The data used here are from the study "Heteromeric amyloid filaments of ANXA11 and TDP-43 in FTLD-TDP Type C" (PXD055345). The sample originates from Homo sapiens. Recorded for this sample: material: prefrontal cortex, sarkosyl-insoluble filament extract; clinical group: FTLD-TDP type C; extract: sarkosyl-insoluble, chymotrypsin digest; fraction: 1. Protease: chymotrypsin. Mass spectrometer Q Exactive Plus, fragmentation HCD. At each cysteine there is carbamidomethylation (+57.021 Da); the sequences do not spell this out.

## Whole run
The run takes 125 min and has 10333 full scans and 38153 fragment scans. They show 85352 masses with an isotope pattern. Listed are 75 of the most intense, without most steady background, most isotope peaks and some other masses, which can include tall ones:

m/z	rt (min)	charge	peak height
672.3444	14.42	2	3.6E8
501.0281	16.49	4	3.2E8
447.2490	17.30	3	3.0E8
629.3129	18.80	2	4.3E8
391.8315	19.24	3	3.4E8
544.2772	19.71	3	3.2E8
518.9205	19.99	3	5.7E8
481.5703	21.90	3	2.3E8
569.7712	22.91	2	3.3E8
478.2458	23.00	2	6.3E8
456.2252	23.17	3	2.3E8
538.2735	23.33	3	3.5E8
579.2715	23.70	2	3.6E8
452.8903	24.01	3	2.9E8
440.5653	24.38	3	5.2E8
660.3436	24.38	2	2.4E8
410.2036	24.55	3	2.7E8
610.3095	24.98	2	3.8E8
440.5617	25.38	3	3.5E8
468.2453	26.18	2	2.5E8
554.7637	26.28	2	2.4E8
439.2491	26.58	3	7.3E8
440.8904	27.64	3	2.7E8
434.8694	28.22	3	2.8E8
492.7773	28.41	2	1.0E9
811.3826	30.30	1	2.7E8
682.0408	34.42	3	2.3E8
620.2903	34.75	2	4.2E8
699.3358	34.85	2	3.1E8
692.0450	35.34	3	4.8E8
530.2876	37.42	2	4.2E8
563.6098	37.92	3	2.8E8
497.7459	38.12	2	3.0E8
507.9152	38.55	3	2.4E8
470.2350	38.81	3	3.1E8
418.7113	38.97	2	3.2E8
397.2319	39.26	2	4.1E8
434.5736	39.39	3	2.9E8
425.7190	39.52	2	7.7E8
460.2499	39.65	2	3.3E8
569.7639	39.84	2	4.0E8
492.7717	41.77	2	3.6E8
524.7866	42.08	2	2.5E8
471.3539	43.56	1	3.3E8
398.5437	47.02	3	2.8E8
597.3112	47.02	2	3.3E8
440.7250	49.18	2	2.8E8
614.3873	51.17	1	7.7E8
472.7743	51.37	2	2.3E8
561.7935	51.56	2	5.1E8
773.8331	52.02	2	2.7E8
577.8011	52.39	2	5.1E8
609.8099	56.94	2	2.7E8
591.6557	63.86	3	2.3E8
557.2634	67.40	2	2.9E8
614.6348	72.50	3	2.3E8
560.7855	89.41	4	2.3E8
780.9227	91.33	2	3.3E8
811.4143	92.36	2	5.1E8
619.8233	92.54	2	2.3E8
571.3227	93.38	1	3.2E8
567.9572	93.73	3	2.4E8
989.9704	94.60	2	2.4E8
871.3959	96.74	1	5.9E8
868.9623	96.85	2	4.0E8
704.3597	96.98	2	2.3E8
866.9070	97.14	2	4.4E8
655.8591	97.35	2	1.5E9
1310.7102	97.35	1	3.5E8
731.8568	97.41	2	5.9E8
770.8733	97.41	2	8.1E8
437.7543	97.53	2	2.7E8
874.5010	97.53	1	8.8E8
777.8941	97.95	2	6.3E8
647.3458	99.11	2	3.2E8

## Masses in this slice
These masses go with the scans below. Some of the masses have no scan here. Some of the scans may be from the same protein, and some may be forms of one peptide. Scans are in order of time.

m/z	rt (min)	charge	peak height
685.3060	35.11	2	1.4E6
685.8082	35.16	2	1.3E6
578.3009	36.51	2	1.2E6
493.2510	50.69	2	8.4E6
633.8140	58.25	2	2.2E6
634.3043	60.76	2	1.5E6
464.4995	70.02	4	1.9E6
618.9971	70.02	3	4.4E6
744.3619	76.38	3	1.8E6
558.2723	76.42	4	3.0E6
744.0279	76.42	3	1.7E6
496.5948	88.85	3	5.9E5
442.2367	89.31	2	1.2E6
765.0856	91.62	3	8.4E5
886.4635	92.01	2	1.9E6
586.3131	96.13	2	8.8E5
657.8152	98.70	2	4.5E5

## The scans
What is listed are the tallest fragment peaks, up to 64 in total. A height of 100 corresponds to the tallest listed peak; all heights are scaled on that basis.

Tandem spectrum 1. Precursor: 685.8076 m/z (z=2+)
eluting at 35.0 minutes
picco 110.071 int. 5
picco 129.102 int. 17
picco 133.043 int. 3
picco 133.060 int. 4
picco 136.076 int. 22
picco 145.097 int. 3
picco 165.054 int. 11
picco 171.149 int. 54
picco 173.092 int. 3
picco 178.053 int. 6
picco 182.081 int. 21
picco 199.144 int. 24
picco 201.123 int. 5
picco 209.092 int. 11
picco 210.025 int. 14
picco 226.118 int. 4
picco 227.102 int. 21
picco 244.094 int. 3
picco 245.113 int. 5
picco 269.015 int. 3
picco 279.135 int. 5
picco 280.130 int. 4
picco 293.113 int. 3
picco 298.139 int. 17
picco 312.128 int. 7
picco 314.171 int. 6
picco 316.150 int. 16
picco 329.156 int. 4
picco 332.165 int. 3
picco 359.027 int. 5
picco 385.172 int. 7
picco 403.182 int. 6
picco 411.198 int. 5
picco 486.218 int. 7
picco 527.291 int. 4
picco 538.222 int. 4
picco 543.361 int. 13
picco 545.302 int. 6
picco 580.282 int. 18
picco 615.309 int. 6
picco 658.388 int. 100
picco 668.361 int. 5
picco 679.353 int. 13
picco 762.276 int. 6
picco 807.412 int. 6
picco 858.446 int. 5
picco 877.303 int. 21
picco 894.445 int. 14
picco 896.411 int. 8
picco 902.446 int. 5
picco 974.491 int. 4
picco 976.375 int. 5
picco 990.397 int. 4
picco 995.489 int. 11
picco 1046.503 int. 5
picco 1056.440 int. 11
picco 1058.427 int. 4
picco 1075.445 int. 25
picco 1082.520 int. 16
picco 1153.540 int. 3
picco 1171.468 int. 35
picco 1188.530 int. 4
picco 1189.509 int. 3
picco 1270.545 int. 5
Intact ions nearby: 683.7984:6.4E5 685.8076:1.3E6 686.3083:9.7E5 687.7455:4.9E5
Candidates:
#1 VVDCSNREDIY picked at isotope +1 | confident
Source protein: Estradiol 17-beta-dehydrogenase 11 (HSD17B11, Q8NBQ5)
Labelled peaks:
y1	182.08
y7	896.41
y8	1056.44
y9	1171.47
y10	1270.55
b2	199.14
b3	314.17
b9	1075.45
b9++	538.22
b10	1188.53
b9-NH3	1058.43
a2	171.15
imm(C(cam))	133.04
imm(Y)	136.08

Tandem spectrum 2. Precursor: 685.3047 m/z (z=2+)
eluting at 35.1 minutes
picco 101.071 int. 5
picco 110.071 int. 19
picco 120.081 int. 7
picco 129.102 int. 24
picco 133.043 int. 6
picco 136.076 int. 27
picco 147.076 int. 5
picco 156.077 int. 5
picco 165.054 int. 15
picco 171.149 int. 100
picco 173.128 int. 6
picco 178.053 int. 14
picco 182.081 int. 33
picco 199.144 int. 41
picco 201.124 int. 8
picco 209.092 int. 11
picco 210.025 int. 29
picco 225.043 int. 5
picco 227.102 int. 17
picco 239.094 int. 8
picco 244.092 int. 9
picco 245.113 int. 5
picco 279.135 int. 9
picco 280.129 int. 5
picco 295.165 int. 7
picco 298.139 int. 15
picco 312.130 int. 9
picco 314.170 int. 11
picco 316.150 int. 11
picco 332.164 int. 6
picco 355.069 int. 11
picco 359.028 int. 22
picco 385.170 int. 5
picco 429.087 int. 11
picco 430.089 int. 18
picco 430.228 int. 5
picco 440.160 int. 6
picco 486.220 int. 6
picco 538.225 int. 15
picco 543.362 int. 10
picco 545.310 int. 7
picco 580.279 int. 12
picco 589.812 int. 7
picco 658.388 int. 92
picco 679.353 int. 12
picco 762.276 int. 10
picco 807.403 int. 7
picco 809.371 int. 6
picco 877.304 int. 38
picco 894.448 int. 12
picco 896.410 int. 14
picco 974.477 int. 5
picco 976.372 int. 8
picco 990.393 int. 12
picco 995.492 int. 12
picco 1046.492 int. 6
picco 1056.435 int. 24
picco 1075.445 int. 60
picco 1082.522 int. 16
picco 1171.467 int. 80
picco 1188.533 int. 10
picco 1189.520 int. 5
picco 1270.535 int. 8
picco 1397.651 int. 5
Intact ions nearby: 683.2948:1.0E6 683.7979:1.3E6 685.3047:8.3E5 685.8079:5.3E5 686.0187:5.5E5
Candidates:
#1 VVDCSNREDIY | confident
Source protein: Estradiol 17-beta-dehydrogenase 11 (HSD17B11, Q8NBQ5)
Labelled peaks:
y1	182.08
y2	295.17
y6	809.37
y7	896.41
y8	1056.44
y9	1171.47
y10	1270.54
b2	199.14
b3	314.17
b9	1075.45
b9++	538.23
b10	1188.53
a2	171.15
imm(C(cam))	133.04
imm(Y)	136.08

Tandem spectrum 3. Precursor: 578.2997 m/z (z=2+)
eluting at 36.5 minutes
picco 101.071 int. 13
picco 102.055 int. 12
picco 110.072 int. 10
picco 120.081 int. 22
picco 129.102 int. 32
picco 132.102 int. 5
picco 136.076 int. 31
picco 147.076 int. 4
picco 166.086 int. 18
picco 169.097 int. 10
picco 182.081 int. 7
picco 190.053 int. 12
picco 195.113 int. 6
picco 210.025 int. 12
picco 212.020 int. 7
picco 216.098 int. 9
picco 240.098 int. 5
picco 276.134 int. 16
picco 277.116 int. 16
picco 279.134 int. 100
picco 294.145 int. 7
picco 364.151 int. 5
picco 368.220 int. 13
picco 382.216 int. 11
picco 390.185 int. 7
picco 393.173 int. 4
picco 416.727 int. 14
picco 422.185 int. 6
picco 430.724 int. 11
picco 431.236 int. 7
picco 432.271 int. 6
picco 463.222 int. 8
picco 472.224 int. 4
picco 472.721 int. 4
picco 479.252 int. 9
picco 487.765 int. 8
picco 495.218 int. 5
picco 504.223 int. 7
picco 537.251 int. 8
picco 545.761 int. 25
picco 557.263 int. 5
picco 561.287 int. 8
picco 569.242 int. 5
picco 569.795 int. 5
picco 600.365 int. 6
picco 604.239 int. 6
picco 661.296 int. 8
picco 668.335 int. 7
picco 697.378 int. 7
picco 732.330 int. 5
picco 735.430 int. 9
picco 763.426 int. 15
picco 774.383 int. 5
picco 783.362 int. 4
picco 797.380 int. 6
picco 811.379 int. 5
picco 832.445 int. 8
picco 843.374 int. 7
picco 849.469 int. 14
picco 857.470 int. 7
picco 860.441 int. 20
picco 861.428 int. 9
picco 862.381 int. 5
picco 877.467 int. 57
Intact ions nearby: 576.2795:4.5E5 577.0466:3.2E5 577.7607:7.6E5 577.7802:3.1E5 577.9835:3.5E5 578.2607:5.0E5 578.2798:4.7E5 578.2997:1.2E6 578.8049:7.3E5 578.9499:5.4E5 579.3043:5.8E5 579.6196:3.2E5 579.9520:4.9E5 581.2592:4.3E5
Candidates:
#1 RFKPAYNPY | probable
Source protein: Phenylalanine--tRNA ligase alpha subunit (FARSA, Q9Y285)
Labelled peaks:
y1	182.08
y2	279.13
y3	393.17
b3	432.27
b5	600.37
b6	763.43
b6++	382.22
b7	877.47
b8++	487.77
b7-NH3	860.44
b7-NH3++	430.72
b8-NH3++	479.25
a6	735.43
a7	849.47
PA internal	169.10
imm(F)	120.08
imm(Y)	136.08

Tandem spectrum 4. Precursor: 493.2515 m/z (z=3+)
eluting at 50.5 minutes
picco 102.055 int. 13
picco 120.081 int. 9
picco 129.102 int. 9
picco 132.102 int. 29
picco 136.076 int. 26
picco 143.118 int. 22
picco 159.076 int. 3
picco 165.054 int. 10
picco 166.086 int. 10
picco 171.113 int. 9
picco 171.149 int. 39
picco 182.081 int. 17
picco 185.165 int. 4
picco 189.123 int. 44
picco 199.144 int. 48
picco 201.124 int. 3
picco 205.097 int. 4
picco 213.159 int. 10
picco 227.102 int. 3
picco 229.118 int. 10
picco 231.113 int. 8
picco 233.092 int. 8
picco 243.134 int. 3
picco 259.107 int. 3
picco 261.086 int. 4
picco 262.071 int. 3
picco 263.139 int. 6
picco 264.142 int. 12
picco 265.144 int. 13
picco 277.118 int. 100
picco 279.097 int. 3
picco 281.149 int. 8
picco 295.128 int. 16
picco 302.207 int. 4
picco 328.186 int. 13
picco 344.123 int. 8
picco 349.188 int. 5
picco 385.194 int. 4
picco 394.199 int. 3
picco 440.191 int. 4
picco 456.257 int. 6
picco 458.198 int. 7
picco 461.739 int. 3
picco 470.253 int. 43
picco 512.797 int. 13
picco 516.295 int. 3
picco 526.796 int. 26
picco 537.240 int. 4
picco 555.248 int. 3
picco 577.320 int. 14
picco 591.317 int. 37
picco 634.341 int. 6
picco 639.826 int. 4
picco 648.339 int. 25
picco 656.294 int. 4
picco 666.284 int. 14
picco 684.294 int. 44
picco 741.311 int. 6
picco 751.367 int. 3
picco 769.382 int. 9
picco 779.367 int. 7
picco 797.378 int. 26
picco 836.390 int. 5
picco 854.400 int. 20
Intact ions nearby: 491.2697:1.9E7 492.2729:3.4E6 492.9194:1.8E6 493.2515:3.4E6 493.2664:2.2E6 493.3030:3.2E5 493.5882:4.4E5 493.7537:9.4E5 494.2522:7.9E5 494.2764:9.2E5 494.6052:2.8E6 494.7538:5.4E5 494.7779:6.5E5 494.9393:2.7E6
Candidates:
#1 RGTPERIELENY picked at isotope +1 | probable
Source protein: [F-actin]-monooxygenase MICAL3 (MICAL3, Q7RTP6)
Labelled peaks:
y1	182.08
b6++	349.19
b8++	470.25
b9++	526.80
b10++	591.32
b11++	648.34
y2-NH3	279.10
b8-NH3++	461.74
b11-NH3++	639.83
imm(E)	102.06
imm(Y)	136.08

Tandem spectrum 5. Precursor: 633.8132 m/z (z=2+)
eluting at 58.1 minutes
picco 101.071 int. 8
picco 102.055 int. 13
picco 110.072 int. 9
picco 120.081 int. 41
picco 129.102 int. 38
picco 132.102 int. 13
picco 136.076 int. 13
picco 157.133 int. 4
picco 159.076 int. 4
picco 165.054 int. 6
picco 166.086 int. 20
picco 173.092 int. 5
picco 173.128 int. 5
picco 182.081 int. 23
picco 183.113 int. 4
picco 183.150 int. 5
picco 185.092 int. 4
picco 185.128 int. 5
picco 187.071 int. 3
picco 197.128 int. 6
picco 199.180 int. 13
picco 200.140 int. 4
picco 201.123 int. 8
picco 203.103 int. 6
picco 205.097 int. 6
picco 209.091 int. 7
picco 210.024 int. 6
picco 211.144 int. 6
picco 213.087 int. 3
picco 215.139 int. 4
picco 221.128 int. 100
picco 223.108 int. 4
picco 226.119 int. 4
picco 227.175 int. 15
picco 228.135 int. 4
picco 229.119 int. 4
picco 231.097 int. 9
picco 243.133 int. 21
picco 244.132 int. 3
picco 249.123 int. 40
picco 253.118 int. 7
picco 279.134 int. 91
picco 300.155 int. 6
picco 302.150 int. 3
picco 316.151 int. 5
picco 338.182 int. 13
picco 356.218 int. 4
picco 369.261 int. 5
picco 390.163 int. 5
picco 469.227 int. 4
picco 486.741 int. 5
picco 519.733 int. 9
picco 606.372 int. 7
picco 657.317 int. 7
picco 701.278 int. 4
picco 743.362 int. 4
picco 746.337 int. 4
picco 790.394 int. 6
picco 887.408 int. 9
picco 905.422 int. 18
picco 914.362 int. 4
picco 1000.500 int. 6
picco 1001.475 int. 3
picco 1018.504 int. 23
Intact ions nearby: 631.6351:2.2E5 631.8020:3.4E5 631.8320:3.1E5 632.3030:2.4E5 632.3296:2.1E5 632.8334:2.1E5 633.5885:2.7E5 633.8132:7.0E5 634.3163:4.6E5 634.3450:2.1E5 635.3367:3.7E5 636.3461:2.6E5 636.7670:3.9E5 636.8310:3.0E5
Candidates:
#1 TFIDKNGETEL | probable
Source protein: Activator of 90 kDa heat shock protein ATPase homolog 1 (AHSA1, O95433)
Labelled peaks:
y1	132.10
y7	790.39
y9	1018.50
b2	249.12
y2-H2O	243.13
y9-H2O	1000.50
y9-NH3	1001.48
a2	221.13
imm(E)	102.06
imm(F)	120.08

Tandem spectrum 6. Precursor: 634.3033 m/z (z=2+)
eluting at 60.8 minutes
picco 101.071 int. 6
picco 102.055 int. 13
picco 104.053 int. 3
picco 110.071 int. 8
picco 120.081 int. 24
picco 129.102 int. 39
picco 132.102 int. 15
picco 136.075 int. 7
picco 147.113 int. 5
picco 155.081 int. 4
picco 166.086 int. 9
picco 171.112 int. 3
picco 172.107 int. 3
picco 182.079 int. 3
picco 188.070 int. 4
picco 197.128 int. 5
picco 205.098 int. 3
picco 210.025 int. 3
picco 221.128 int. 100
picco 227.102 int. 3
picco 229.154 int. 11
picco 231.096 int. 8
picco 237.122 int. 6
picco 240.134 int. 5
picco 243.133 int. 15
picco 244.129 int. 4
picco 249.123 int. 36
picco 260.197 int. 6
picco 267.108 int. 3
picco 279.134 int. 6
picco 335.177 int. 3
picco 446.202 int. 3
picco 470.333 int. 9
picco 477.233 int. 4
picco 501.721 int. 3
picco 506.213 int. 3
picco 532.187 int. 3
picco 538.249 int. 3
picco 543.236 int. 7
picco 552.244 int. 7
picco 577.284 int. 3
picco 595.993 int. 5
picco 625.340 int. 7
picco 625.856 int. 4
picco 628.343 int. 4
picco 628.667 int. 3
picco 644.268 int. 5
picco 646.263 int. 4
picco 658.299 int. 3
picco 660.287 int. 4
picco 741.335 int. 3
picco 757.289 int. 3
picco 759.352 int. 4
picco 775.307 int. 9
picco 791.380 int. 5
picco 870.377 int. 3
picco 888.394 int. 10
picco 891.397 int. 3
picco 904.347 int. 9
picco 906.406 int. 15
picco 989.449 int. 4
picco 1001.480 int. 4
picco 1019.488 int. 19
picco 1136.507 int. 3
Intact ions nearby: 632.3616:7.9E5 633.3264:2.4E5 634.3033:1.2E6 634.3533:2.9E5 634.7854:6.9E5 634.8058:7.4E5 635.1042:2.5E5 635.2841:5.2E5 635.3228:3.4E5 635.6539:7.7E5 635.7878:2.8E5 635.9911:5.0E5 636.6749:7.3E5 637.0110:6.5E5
Relative to scan 5, this peptide measures about 0.98 Da heavier. Recurring here: that scan's b2 and y1. Shifted by that mass: scan 5's y7 to 791.38, y9 to 1019.49.
Candidates:
#1 TFIDKN(deam)GETEL | likely
Source protein: Activator of 90 kDa heat shock protein ATPase homolog 1 (AHSA1, O95433), if the peptide is right
Labelled peaks:
y1	132.10
y7	791.38
y9	1019.49
b2	249.12
b4	477.23
b10	1136.51
y2-H2O	243.13
y9-H2O	1001.48
b9-H2O	989.45
a2	221.13
ET internal	231.10
DK internal	244.13
imm(E)	102.06
imm(F)	120.08

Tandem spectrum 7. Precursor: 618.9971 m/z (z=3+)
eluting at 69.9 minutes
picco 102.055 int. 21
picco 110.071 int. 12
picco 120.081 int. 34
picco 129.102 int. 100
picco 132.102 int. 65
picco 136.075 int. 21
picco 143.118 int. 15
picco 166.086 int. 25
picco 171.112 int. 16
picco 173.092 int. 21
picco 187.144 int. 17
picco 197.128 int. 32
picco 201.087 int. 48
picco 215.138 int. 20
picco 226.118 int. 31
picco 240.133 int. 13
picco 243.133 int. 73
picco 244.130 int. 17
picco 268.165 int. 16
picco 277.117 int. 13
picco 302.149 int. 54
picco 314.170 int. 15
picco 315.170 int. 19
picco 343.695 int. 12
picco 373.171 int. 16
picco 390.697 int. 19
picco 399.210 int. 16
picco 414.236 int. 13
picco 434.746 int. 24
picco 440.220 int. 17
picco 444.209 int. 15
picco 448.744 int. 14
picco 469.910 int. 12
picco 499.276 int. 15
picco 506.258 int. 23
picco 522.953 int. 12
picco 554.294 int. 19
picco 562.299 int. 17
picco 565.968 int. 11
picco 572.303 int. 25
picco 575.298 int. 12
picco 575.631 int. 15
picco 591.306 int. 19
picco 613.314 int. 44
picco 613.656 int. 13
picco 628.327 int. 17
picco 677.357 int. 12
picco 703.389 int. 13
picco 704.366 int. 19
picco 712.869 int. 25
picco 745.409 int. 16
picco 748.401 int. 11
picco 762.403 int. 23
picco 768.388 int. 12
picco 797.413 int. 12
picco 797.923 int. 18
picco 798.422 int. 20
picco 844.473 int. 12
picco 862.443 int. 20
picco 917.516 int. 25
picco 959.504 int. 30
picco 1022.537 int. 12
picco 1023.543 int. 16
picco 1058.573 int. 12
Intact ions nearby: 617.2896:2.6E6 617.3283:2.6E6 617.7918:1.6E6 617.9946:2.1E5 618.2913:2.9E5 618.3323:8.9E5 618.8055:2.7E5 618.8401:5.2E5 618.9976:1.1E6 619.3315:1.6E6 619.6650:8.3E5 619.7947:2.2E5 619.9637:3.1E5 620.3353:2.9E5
Candidates:
#1 KEDKAPQVDVDKAVAEL | confident
Source protein: Glycine--tRNA ligase (GARS1, P41250)
Labelled peaks:
y1	132.10
y7	745.41
y8	844.47
y9	959.50
y10	1058.57
b3	373.17
b5	572.30
b7	797.41
b7++	399.21
b8++	448.74
b9++	506.26
b11++	613.31
b12++	677.36
b13++	712.87
b14++	762.40
b15++	797.92
b16++	862.44
y2-H2O	243.13
y3-H2O	314.17
b2-H2O	240.13
b5-H2O	554.29
b7-NH3++	390.70
b13-NH3++	704.37
VDKA internal	414.24
EDKA internal	444.21
imm(E)	102.06
b15++ M+1	798.42

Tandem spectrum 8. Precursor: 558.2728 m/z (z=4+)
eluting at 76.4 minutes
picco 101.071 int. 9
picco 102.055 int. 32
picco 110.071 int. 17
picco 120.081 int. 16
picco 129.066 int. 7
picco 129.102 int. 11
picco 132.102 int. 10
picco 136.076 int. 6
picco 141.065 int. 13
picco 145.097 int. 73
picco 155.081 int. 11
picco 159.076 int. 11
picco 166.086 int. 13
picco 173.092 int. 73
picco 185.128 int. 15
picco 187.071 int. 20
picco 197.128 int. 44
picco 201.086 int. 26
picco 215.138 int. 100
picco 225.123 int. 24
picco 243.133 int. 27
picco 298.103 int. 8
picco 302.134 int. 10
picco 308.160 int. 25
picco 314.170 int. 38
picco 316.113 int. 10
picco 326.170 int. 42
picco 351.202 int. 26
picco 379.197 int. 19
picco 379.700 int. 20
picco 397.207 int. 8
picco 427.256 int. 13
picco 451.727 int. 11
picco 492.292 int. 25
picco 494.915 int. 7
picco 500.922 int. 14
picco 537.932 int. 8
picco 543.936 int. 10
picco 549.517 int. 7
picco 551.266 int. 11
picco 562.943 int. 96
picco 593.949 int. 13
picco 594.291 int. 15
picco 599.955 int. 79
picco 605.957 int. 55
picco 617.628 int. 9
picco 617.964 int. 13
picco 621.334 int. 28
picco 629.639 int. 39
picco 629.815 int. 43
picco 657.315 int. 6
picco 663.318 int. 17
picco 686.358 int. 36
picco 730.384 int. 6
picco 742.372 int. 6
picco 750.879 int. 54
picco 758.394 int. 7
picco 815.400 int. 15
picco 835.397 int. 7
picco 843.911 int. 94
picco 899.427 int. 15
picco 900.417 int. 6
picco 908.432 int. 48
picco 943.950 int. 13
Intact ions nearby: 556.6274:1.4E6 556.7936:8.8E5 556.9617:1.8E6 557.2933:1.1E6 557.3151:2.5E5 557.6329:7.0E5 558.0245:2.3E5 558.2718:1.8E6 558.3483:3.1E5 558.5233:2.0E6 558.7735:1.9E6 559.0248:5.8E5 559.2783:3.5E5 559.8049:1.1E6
Candidates:
#1 ELTAEGEEIAREGSHEARVF | confident
Source protein: Phenylalanine--tRNA ligase alpha subunit (FARSA, Q9Y285)
Labelled peaks:
y1	166.09
y4	492.29
y5	621.33
y6	758.39
y6++	379.70
y8++	451.73
y11++	629.82
y12++	686.36
y13++	750.88
y13+++	500.92
y14++	815.40
y14+++	543.94
y15++	843.91
y15+++	562.94
y16++	908.43
y16+++	605.96
y17++	943.95
y17+++	629.64
y18+++	663.32
b2	243.13
y13-NH3++	742.37
y15-NH3++	835.40
y16-H2O++	899.43
b2-H2O	225.12
b3-H2O	326.17
b4-H2O	397.21
a1	102.06
a2	215.14
TA-CO internal	145.10
TA-H2O internal	155.08
EG-CO internal	159.08
TA internal	173.09
IA internal	185.13
EG internal	187.07
AE internal	201.09
EGE-H2O internal	298.10
TAE internal	302.13
EIA internal	314.17
EGE internal	316.11
imm(H)	110.07
imm(F)	120.08

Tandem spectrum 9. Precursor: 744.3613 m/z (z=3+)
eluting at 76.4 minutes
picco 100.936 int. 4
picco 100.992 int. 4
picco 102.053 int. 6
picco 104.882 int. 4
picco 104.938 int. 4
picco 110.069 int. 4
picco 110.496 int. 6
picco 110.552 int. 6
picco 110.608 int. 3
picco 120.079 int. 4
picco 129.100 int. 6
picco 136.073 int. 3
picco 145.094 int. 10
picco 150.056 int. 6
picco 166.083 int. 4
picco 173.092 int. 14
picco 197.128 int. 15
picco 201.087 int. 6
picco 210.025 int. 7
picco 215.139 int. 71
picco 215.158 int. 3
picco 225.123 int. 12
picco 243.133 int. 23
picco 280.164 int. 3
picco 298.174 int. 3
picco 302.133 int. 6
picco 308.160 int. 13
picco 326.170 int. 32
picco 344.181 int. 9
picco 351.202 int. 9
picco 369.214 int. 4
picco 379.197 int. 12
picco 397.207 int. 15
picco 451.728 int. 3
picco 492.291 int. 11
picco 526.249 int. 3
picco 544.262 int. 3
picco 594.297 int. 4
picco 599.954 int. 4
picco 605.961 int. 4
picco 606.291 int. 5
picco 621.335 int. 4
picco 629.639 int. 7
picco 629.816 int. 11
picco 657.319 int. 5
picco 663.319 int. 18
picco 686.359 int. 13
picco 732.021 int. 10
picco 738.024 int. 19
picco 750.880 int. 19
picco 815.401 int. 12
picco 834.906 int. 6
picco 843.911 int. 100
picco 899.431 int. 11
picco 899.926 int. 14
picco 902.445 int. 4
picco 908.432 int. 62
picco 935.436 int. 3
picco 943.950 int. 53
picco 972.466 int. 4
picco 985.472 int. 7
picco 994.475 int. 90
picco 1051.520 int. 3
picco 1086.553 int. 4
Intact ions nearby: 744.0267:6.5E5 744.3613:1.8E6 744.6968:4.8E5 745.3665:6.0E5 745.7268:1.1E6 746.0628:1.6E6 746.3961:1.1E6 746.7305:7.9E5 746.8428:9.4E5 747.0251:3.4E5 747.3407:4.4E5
Candidates:
#1 ELTAEGEEIAREGSHEARVF picked at isotope +1 | confident
Source protein: Phenylalanine--tRNA ligase alpha subunit (FARSA, Q9Y285)
Labelled peaks:
y1	166.08
y4	492.29
y5	621.34
y8	902.45
y8++	451.73
y10++	594.30
y11++	629.82
y12++	686.36
y13++	750.88
y14++	815.40
y15++	843.91
y16++	908.43
y17++	943.95
y17+++	629.64
y18++	994.48
y18+++	663.32
b2	243.13
b3	344.18
b5	544.26
y15-H2O++	834.91
y16-H2O++	899.43
y16-NH3++	899.93
y17-NH3++	935.44
y18-H2O++	985.47
b2-H2O	225.12
b3-H2O	326.17
b4-H2O	397.21
b5-H2O	526.25
a1	102.05
a2	215.14
p-H2O+++	738.02
TA internal	173.09
AE internal	201.09
TAE internal	302.13
imm(H)	110.07
imm(F)	120.08

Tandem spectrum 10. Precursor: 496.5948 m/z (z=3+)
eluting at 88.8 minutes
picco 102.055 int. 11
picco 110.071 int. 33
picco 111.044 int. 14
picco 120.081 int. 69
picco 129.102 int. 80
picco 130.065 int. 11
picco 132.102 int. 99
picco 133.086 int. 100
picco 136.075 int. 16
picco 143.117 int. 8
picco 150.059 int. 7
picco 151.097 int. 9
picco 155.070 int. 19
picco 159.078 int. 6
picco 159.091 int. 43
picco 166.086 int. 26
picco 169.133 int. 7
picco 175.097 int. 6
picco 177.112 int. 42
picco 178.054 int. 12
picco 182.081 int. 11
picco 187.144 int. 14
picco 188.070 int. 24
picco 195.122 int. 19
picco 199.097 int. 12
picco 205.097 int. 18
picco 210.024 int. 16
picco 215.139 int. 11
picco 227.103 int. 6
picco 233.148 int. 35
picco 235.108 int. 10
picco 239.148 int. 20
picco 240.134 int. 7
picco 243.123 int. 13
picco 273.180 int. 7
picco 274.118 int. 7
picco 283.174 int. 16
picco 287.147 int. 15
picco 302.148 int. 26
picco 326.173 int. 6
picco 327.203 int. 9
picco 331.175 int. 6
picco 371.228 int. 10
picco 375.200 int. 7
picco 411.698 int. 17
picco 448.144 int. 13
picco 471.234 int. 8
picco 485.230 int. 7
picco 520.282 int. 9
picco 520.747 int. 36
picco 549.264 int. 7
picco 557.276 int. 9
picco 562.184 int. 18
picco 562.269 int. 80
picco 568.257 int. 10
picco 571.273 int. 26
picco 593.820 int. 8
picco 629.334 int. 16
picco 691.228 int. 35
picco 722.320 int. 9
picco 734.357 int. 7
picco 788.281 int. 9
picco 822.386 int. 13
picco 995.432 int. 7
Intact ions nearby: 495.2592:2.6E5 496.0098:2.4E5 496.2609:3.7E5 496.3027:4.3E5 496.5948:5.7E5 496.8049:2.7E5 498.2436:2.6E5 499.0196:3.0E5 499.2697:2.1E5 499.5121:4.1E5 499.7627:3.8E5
Candidates:
#1 KSWPEGHFATITL picked at isotope +1 | confident
Source protein: Activator of 90 kDa heat shock protein ATPase homolog 1 (AHSA1, O95433)
Labelled peaks:
y1	132.10
y2	233.15
b7	822.39
b7++	411.70
b8++	485.23
b9++	520.75
b10++	571.27
y2-H2O	215.14
b10-H2O++	562.27
imm(E)	102.06
imm(H)	110.07
imm(F)	120.08
imm(W)	159.09

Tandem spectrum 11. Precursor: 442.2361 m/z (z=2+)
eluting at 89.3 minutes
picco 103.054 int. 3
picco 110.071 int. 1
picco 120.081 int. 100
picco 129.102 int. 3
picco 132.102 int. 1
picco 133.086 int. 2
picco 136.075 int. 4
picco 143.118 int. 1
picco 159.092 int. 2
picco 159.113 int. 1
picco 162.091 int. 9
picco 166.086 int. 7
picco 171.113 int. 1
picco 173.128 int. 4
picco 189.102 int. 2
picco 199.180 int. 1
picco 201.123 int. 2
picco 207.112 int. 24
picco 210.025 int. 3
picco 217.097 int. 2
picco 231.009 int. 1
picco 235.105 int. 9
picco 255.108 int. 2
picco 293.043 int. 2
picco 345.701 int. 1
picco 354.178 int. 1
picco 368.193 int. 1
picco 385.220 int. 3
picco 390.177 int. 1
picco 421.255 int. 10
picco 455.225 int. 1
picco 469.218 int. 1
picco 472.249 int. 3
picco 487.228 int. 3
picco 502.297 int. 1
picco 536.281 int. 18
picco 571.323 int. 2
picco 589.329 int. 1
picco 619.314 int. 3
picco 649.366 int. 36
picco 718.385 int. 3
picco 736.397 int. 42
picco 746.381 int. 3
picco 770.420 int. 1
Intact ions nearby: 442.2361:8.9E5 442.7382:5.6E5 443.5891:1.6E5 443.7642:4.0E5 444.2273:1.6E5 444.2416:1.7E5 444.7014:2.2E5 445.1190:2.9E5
Candidates:
#1 FSIDRVF | confident
Source protein: Phenylalanine--tRNA ligase alpha subunit (FARSA, Q9Y285)
Labelled peaks:
y1	166.09
y3	421.26
y4	536.28
y5	649.37
y6	736.40
b2	235.11
b5	619.31
b6	718.39
b2-H2O	217.10
a2	207.11
SI-CO internal	173.13
SI internal	201.12
IDR internal	385.22
SIDR internal	472.25
imm(F)	120.08

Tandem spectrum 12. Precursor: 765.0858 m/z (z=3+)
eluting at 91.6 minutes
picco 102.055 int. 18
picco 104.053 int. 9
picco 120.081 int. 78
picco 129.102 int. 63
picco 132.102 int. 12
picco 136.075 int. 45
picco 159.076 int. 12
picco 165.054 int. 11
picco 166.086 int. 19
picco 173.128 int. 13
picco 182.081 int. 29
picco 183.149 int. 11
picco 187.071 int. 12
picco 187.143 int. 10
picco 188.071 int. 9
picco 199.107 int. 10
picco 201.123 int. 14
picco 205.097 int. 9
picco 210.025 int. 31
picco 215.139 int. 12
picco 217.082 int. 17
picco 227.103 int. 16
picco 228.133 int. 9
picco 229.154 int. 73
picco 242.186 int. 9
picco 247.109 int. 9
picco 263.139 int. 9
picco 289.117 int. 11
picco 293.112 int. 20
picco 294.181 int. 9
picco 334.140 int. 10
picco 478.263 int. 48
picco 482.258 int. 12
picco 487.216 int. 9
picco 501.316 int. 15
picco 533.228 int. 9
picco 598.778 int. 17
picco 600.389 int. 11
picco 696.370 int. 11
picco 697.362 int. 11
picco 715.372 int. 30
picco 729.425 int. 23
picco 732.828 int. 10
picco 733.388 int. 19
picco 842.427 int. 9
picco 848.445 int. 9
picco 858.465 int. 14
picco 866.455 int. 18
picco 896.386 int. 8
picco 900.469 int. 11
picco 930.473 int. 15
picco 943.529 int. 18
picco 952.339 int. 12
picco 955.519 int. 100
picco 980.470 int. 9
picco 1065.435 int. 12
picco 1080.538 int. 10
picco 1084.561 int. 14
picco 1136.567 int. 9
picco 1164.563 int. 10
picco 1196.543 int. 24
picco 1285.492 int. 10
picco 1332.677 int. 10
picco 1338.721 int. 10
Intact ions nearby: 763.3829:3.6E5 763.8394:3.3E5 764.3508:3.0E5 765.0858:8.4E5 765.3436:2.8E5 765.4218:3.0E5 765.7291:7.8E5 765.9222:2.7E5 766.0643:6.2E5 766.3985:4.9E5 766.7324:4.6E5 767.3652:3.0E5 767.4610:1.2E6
Candidates:
#1 IKNPSTSLGPTLEPEEVVNRL | probable
Source protein: Estradiol 17-beta-dehydrogenase 11 (HSD17B11, Q8NBQ5)
Labelled peaks:
y1	132.10
y4	501.32
y6	729.43
y7	858.47
y8	955.52
y8++	478.26
y9	1084.56
b2	242.19
b13	1338.72
imm(E)	102.06

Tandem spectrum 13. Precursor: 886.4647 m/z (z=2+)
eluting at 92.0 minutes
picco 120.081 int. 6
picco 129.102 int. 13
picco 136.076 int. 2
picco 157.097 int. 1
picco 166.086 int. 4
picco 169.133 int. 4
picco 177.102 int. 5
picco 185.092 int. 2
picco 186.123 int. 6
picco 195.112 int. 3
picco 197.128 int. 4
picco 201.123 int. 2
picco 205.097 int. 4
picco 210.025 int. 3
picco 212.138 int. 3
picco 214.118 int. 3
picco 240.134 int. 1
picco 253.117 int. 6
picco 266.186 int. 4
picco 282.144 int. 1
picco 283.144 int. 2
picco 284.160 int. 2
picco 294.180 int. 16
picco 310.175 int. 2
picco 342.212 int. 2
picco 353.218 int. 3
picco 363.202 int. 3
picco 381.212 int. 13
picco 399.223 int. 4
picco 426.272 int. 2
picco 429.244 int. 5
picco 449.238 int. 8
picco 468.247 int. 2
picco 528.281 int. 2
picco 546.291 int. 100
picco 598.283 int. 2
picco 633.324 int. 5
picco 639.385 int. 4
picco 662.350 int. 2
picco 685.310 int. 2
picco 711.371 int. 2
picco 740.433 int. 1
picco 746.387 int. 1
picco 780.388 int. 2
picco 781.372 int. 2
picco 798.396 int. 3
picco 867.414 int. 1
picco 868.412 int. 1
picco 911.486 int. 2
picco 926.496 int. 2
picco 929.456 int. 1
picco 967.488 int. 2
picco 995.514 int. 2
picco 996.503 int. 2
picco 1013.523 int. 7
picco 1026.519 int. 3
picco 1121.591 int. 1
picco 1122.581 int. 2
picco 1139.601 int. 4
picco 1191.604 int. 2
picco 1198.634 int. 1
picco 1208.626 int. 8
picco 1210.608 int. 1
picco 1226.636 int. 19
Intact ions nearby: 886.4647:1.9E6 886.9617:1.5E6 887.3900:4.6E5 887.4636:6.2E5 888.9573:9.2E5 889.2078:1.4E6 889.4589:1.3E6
Candidates:
#1 NVKSPITGNDLSPPVSF | confident
Source protein: Glycine--tRNA ligase (GARS1, P41250)
Labelled peaks:
y1	166.09
y2	253.12
y4	449.24
y5	546.29
y6	633.32
b2	214.12
b3	342.21
b4	429.24
b6	639.39
b7	740.43
b9	911.49
b10	1026.52
b11	1139.60
b12	1226.64
b13++	662.35
y5-H2O	528.28
b11-H2O	1121.59
b11-NH3	1122.58
b12-H2O	1208.63
a2	186.12
a12	1198.63
SP-CO internal	157.10
PV-CO internal	169.13
SP internal	185.09
PP internal	195.11
PV internal	197.13
LS internal	201.12
SPP internal	282.14
PVS internal	284.16
PPV internal	294.18
SPPV internal	381.21
SPIT internal	399.22
KSPI internal	426.27
PITGND internal	598.28
imm(F)	120.08

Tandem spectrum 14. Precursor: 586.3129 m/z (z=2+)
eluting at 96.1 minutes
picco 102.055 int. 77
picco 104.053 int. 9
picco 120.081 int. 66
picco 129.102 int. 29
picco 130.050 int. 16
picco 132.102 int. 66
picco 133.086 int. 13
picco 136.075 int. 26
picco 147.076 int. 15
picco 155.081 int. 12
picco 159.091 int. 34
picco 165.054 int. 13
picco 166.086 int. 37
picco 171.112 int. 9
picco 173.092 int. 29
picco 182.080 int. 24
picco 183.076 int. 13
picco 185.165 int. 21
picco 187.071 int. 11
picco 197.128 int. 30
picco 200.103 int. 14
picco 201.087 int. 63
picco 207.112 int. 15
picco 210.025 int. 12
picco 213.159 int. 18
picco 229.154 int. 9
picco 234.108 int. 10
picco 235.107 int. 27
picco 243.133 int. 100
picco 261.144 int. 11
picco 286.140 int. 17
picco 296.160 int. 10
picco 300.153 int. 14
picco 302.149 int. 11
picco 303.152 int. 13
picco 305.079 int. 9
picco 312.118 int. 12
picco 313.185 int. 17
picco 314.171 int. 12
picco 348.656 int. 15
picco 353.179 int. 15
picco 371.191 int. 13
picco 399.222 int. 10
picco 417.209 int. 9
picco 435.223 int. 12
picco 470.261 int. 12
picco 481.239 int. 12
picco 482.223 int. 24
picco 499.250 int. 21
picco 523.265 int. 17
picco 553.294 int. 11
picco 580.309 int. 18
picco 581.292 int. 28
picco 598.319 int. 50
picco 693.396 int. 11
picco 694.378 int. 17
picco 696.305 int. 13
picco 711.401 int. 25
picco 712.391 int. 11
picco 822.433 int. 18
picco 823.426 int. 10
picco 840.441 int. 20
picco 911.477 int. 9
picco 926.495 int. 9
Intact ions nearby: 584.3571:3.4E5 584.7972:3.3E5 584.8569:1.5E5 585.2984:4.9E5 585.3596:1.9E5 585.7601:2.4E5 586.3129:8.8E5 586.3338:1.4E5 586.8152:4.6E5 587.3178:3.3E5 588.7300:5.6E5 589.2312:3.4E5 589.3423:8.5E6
Candidates:
#1 QALGEVIEAEL | confident
Source protein: Phenylalanine--tRNA ligase alpha subunit (FARSA, Q9Y285)
Labelled peaks:
y1	132.10
y2	261.14
b2	200.10
b3	313.19
b5	499.25
b6	598.32
b7	711.40
b8	840.44
b9	911.48
y2-H2O	243.13
y3-H2O	314.17
b2-NH3	183.08
b3-NH3	296.16
b4-NH3	353.18
b5-H2O	481.24
b5-NH3	482.22
b6-H2O	580.31
b6-NH3	581.29
b7-H2O	693.40
b7-NH3	694.38
b8-H2O	822.43
b8-NH3	823.43
GEV internal	286.14
LGE internal	300.15
ALGE internal	371.19
LGEV internal	399.22
imm(E)	102.06

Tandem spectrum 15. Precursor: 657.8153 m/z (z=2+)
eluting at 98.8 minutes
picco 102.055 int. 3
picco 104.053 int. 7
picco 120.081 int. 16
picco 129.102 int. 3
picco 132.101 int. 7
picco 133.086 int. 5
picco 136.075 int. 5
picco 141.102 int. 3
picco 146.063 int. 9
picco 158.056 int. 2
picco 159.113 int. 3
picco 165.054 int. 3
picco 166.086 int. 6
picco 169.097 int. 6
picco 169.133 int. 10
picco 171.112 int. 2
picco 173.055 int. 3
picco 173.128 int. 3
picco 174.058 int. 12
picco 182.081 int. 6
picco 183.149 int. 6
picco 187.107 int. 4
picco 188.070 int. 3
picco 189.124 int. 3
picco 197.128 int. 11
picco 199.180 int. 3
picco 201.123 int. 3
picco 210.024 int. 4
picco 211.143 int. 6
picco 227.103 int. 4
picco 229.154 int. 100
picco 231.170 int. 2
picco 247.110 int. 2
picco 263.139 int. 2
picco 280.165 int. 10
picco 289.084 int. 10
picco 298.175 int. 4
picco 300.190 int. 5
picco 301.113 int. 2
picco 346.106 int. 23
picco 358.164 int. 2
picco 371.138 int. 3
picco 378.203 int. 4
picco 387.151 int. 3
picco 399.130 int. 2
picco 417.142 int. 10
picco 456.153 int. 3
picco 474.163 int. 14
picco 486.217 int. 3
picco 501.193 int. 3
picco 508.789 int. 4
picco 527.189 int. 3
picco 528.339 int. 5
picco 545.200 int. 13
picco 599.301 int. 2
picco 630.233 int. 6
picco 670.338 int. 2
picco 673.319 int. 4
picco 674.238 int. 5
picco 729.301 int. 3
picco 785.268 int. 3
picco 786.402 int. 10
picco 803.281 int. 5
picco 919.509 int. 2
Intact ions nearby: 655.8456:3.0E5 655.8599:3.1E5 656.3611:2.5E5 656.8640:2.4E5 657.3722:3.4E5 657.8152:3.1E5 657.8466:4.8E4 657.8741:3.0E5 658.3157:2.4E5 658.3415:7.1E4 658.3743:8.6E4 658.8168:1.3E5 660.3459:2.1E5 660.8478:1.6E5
Candidates:
#1 (ac)-MDGAGAEEVLAPL | confident
Source protein: Glycine--tRNA ligase (GARS1, P41250)
Labelled peaks:
y1	132.10
y2	229.15
y3	300.19
b1	174.06
b2	289.08
b3	346.11
b4	417.14
b5	474.16
b6	545.20
b7	674.24
b8	803.28
y2-H2O	211.14
b4-H2O	399.13
b5-H2O	456.15
b6-H2O	527.19
b8-H2O	785.27
a1	146.06
AP-CO internal	141.10
AP internal	169.10
DG internal	173.06
DGAG internal	301.11
GAEE internal	387.15
imm(E)	102.06
imm(M)	104.05

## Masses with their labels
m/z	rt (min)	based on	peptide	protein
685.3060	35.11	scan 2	VVDCSNREDIY	HSD17B11
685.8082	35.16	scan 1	VVDCSNREDIY picked at isotope +1	HSD17B11
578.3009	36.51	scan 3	RFKPAYNPY	FARSA
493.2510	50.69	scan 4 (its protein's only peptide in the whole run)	RGTPERIELENY picked at isotope +1	MICAL3 (rests on one peptide)
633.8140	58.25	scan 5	TFIDKNGETEL	AHSA1
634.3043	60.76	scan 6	TFIDKN(deam)GETEL (uncertain)	AHSA1, if the peptide is right
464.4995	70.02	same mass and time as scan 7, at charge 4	KEDKAPQVDVDKAVAEL	GARS1
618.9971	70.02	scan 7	KEDKAPQVDVDKAVAEL	GARS1
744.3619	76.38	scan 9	ELTAEGEEIAREGSHEARVF picked at isotope +1	FARSA
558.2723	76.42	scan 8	ELTAEGEEIAREGSHEARVF	FARSA
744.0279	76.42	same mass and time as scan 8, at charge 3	ELTAEGEEIAREGSHEARVF	FARSA
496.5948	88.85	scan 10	KSWPEGHFATITL picked at isotope +1	AHSA1
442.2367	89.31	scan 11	FSIDRVF	FARSA
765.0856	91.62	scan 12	IKNPSTSLGPTLEPEEVVNRL	HSD17B11
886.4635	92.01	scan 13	NVKSPITGNDLSPPVSF	GARS1
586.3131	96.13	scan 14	QALGEVIEAEL	FARSA
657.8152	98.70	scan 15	(ac)-MDGAGAEEVLAPL	GARS1

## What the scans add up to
- Scans 1, 2 and 12: 2 peptides of Estradiol 17-beta-dehydrogenase 11 (HSD17B11, Q8NBQ5). These scans cover residues 91-101 and 226-246 of its 300 residues.
- Scans 3, 8, 9, 11 and 14: 4 peptides of Phenylalanine--tRNA ligase alpha subunit (FARSA, Q9Y285). These scans cover residues 45-55, 62-81, 351-357 and 404-412 of its 508 residues.
- Scans 5 and 10: 2 peptides of Activator of 90 kDa heat shock protein ATPase homolog 1 (AHSA1, O95433). These scans cover residues 277-300 of its 338 residues. Scan 6 may belong here too.
- Scans 7, 13 and 15: 3 peptides of Glycine--tRNA ligase (GARS1, P41250). These scans cover residues 55-67, 82-98 and 262-278 of its 739 residues.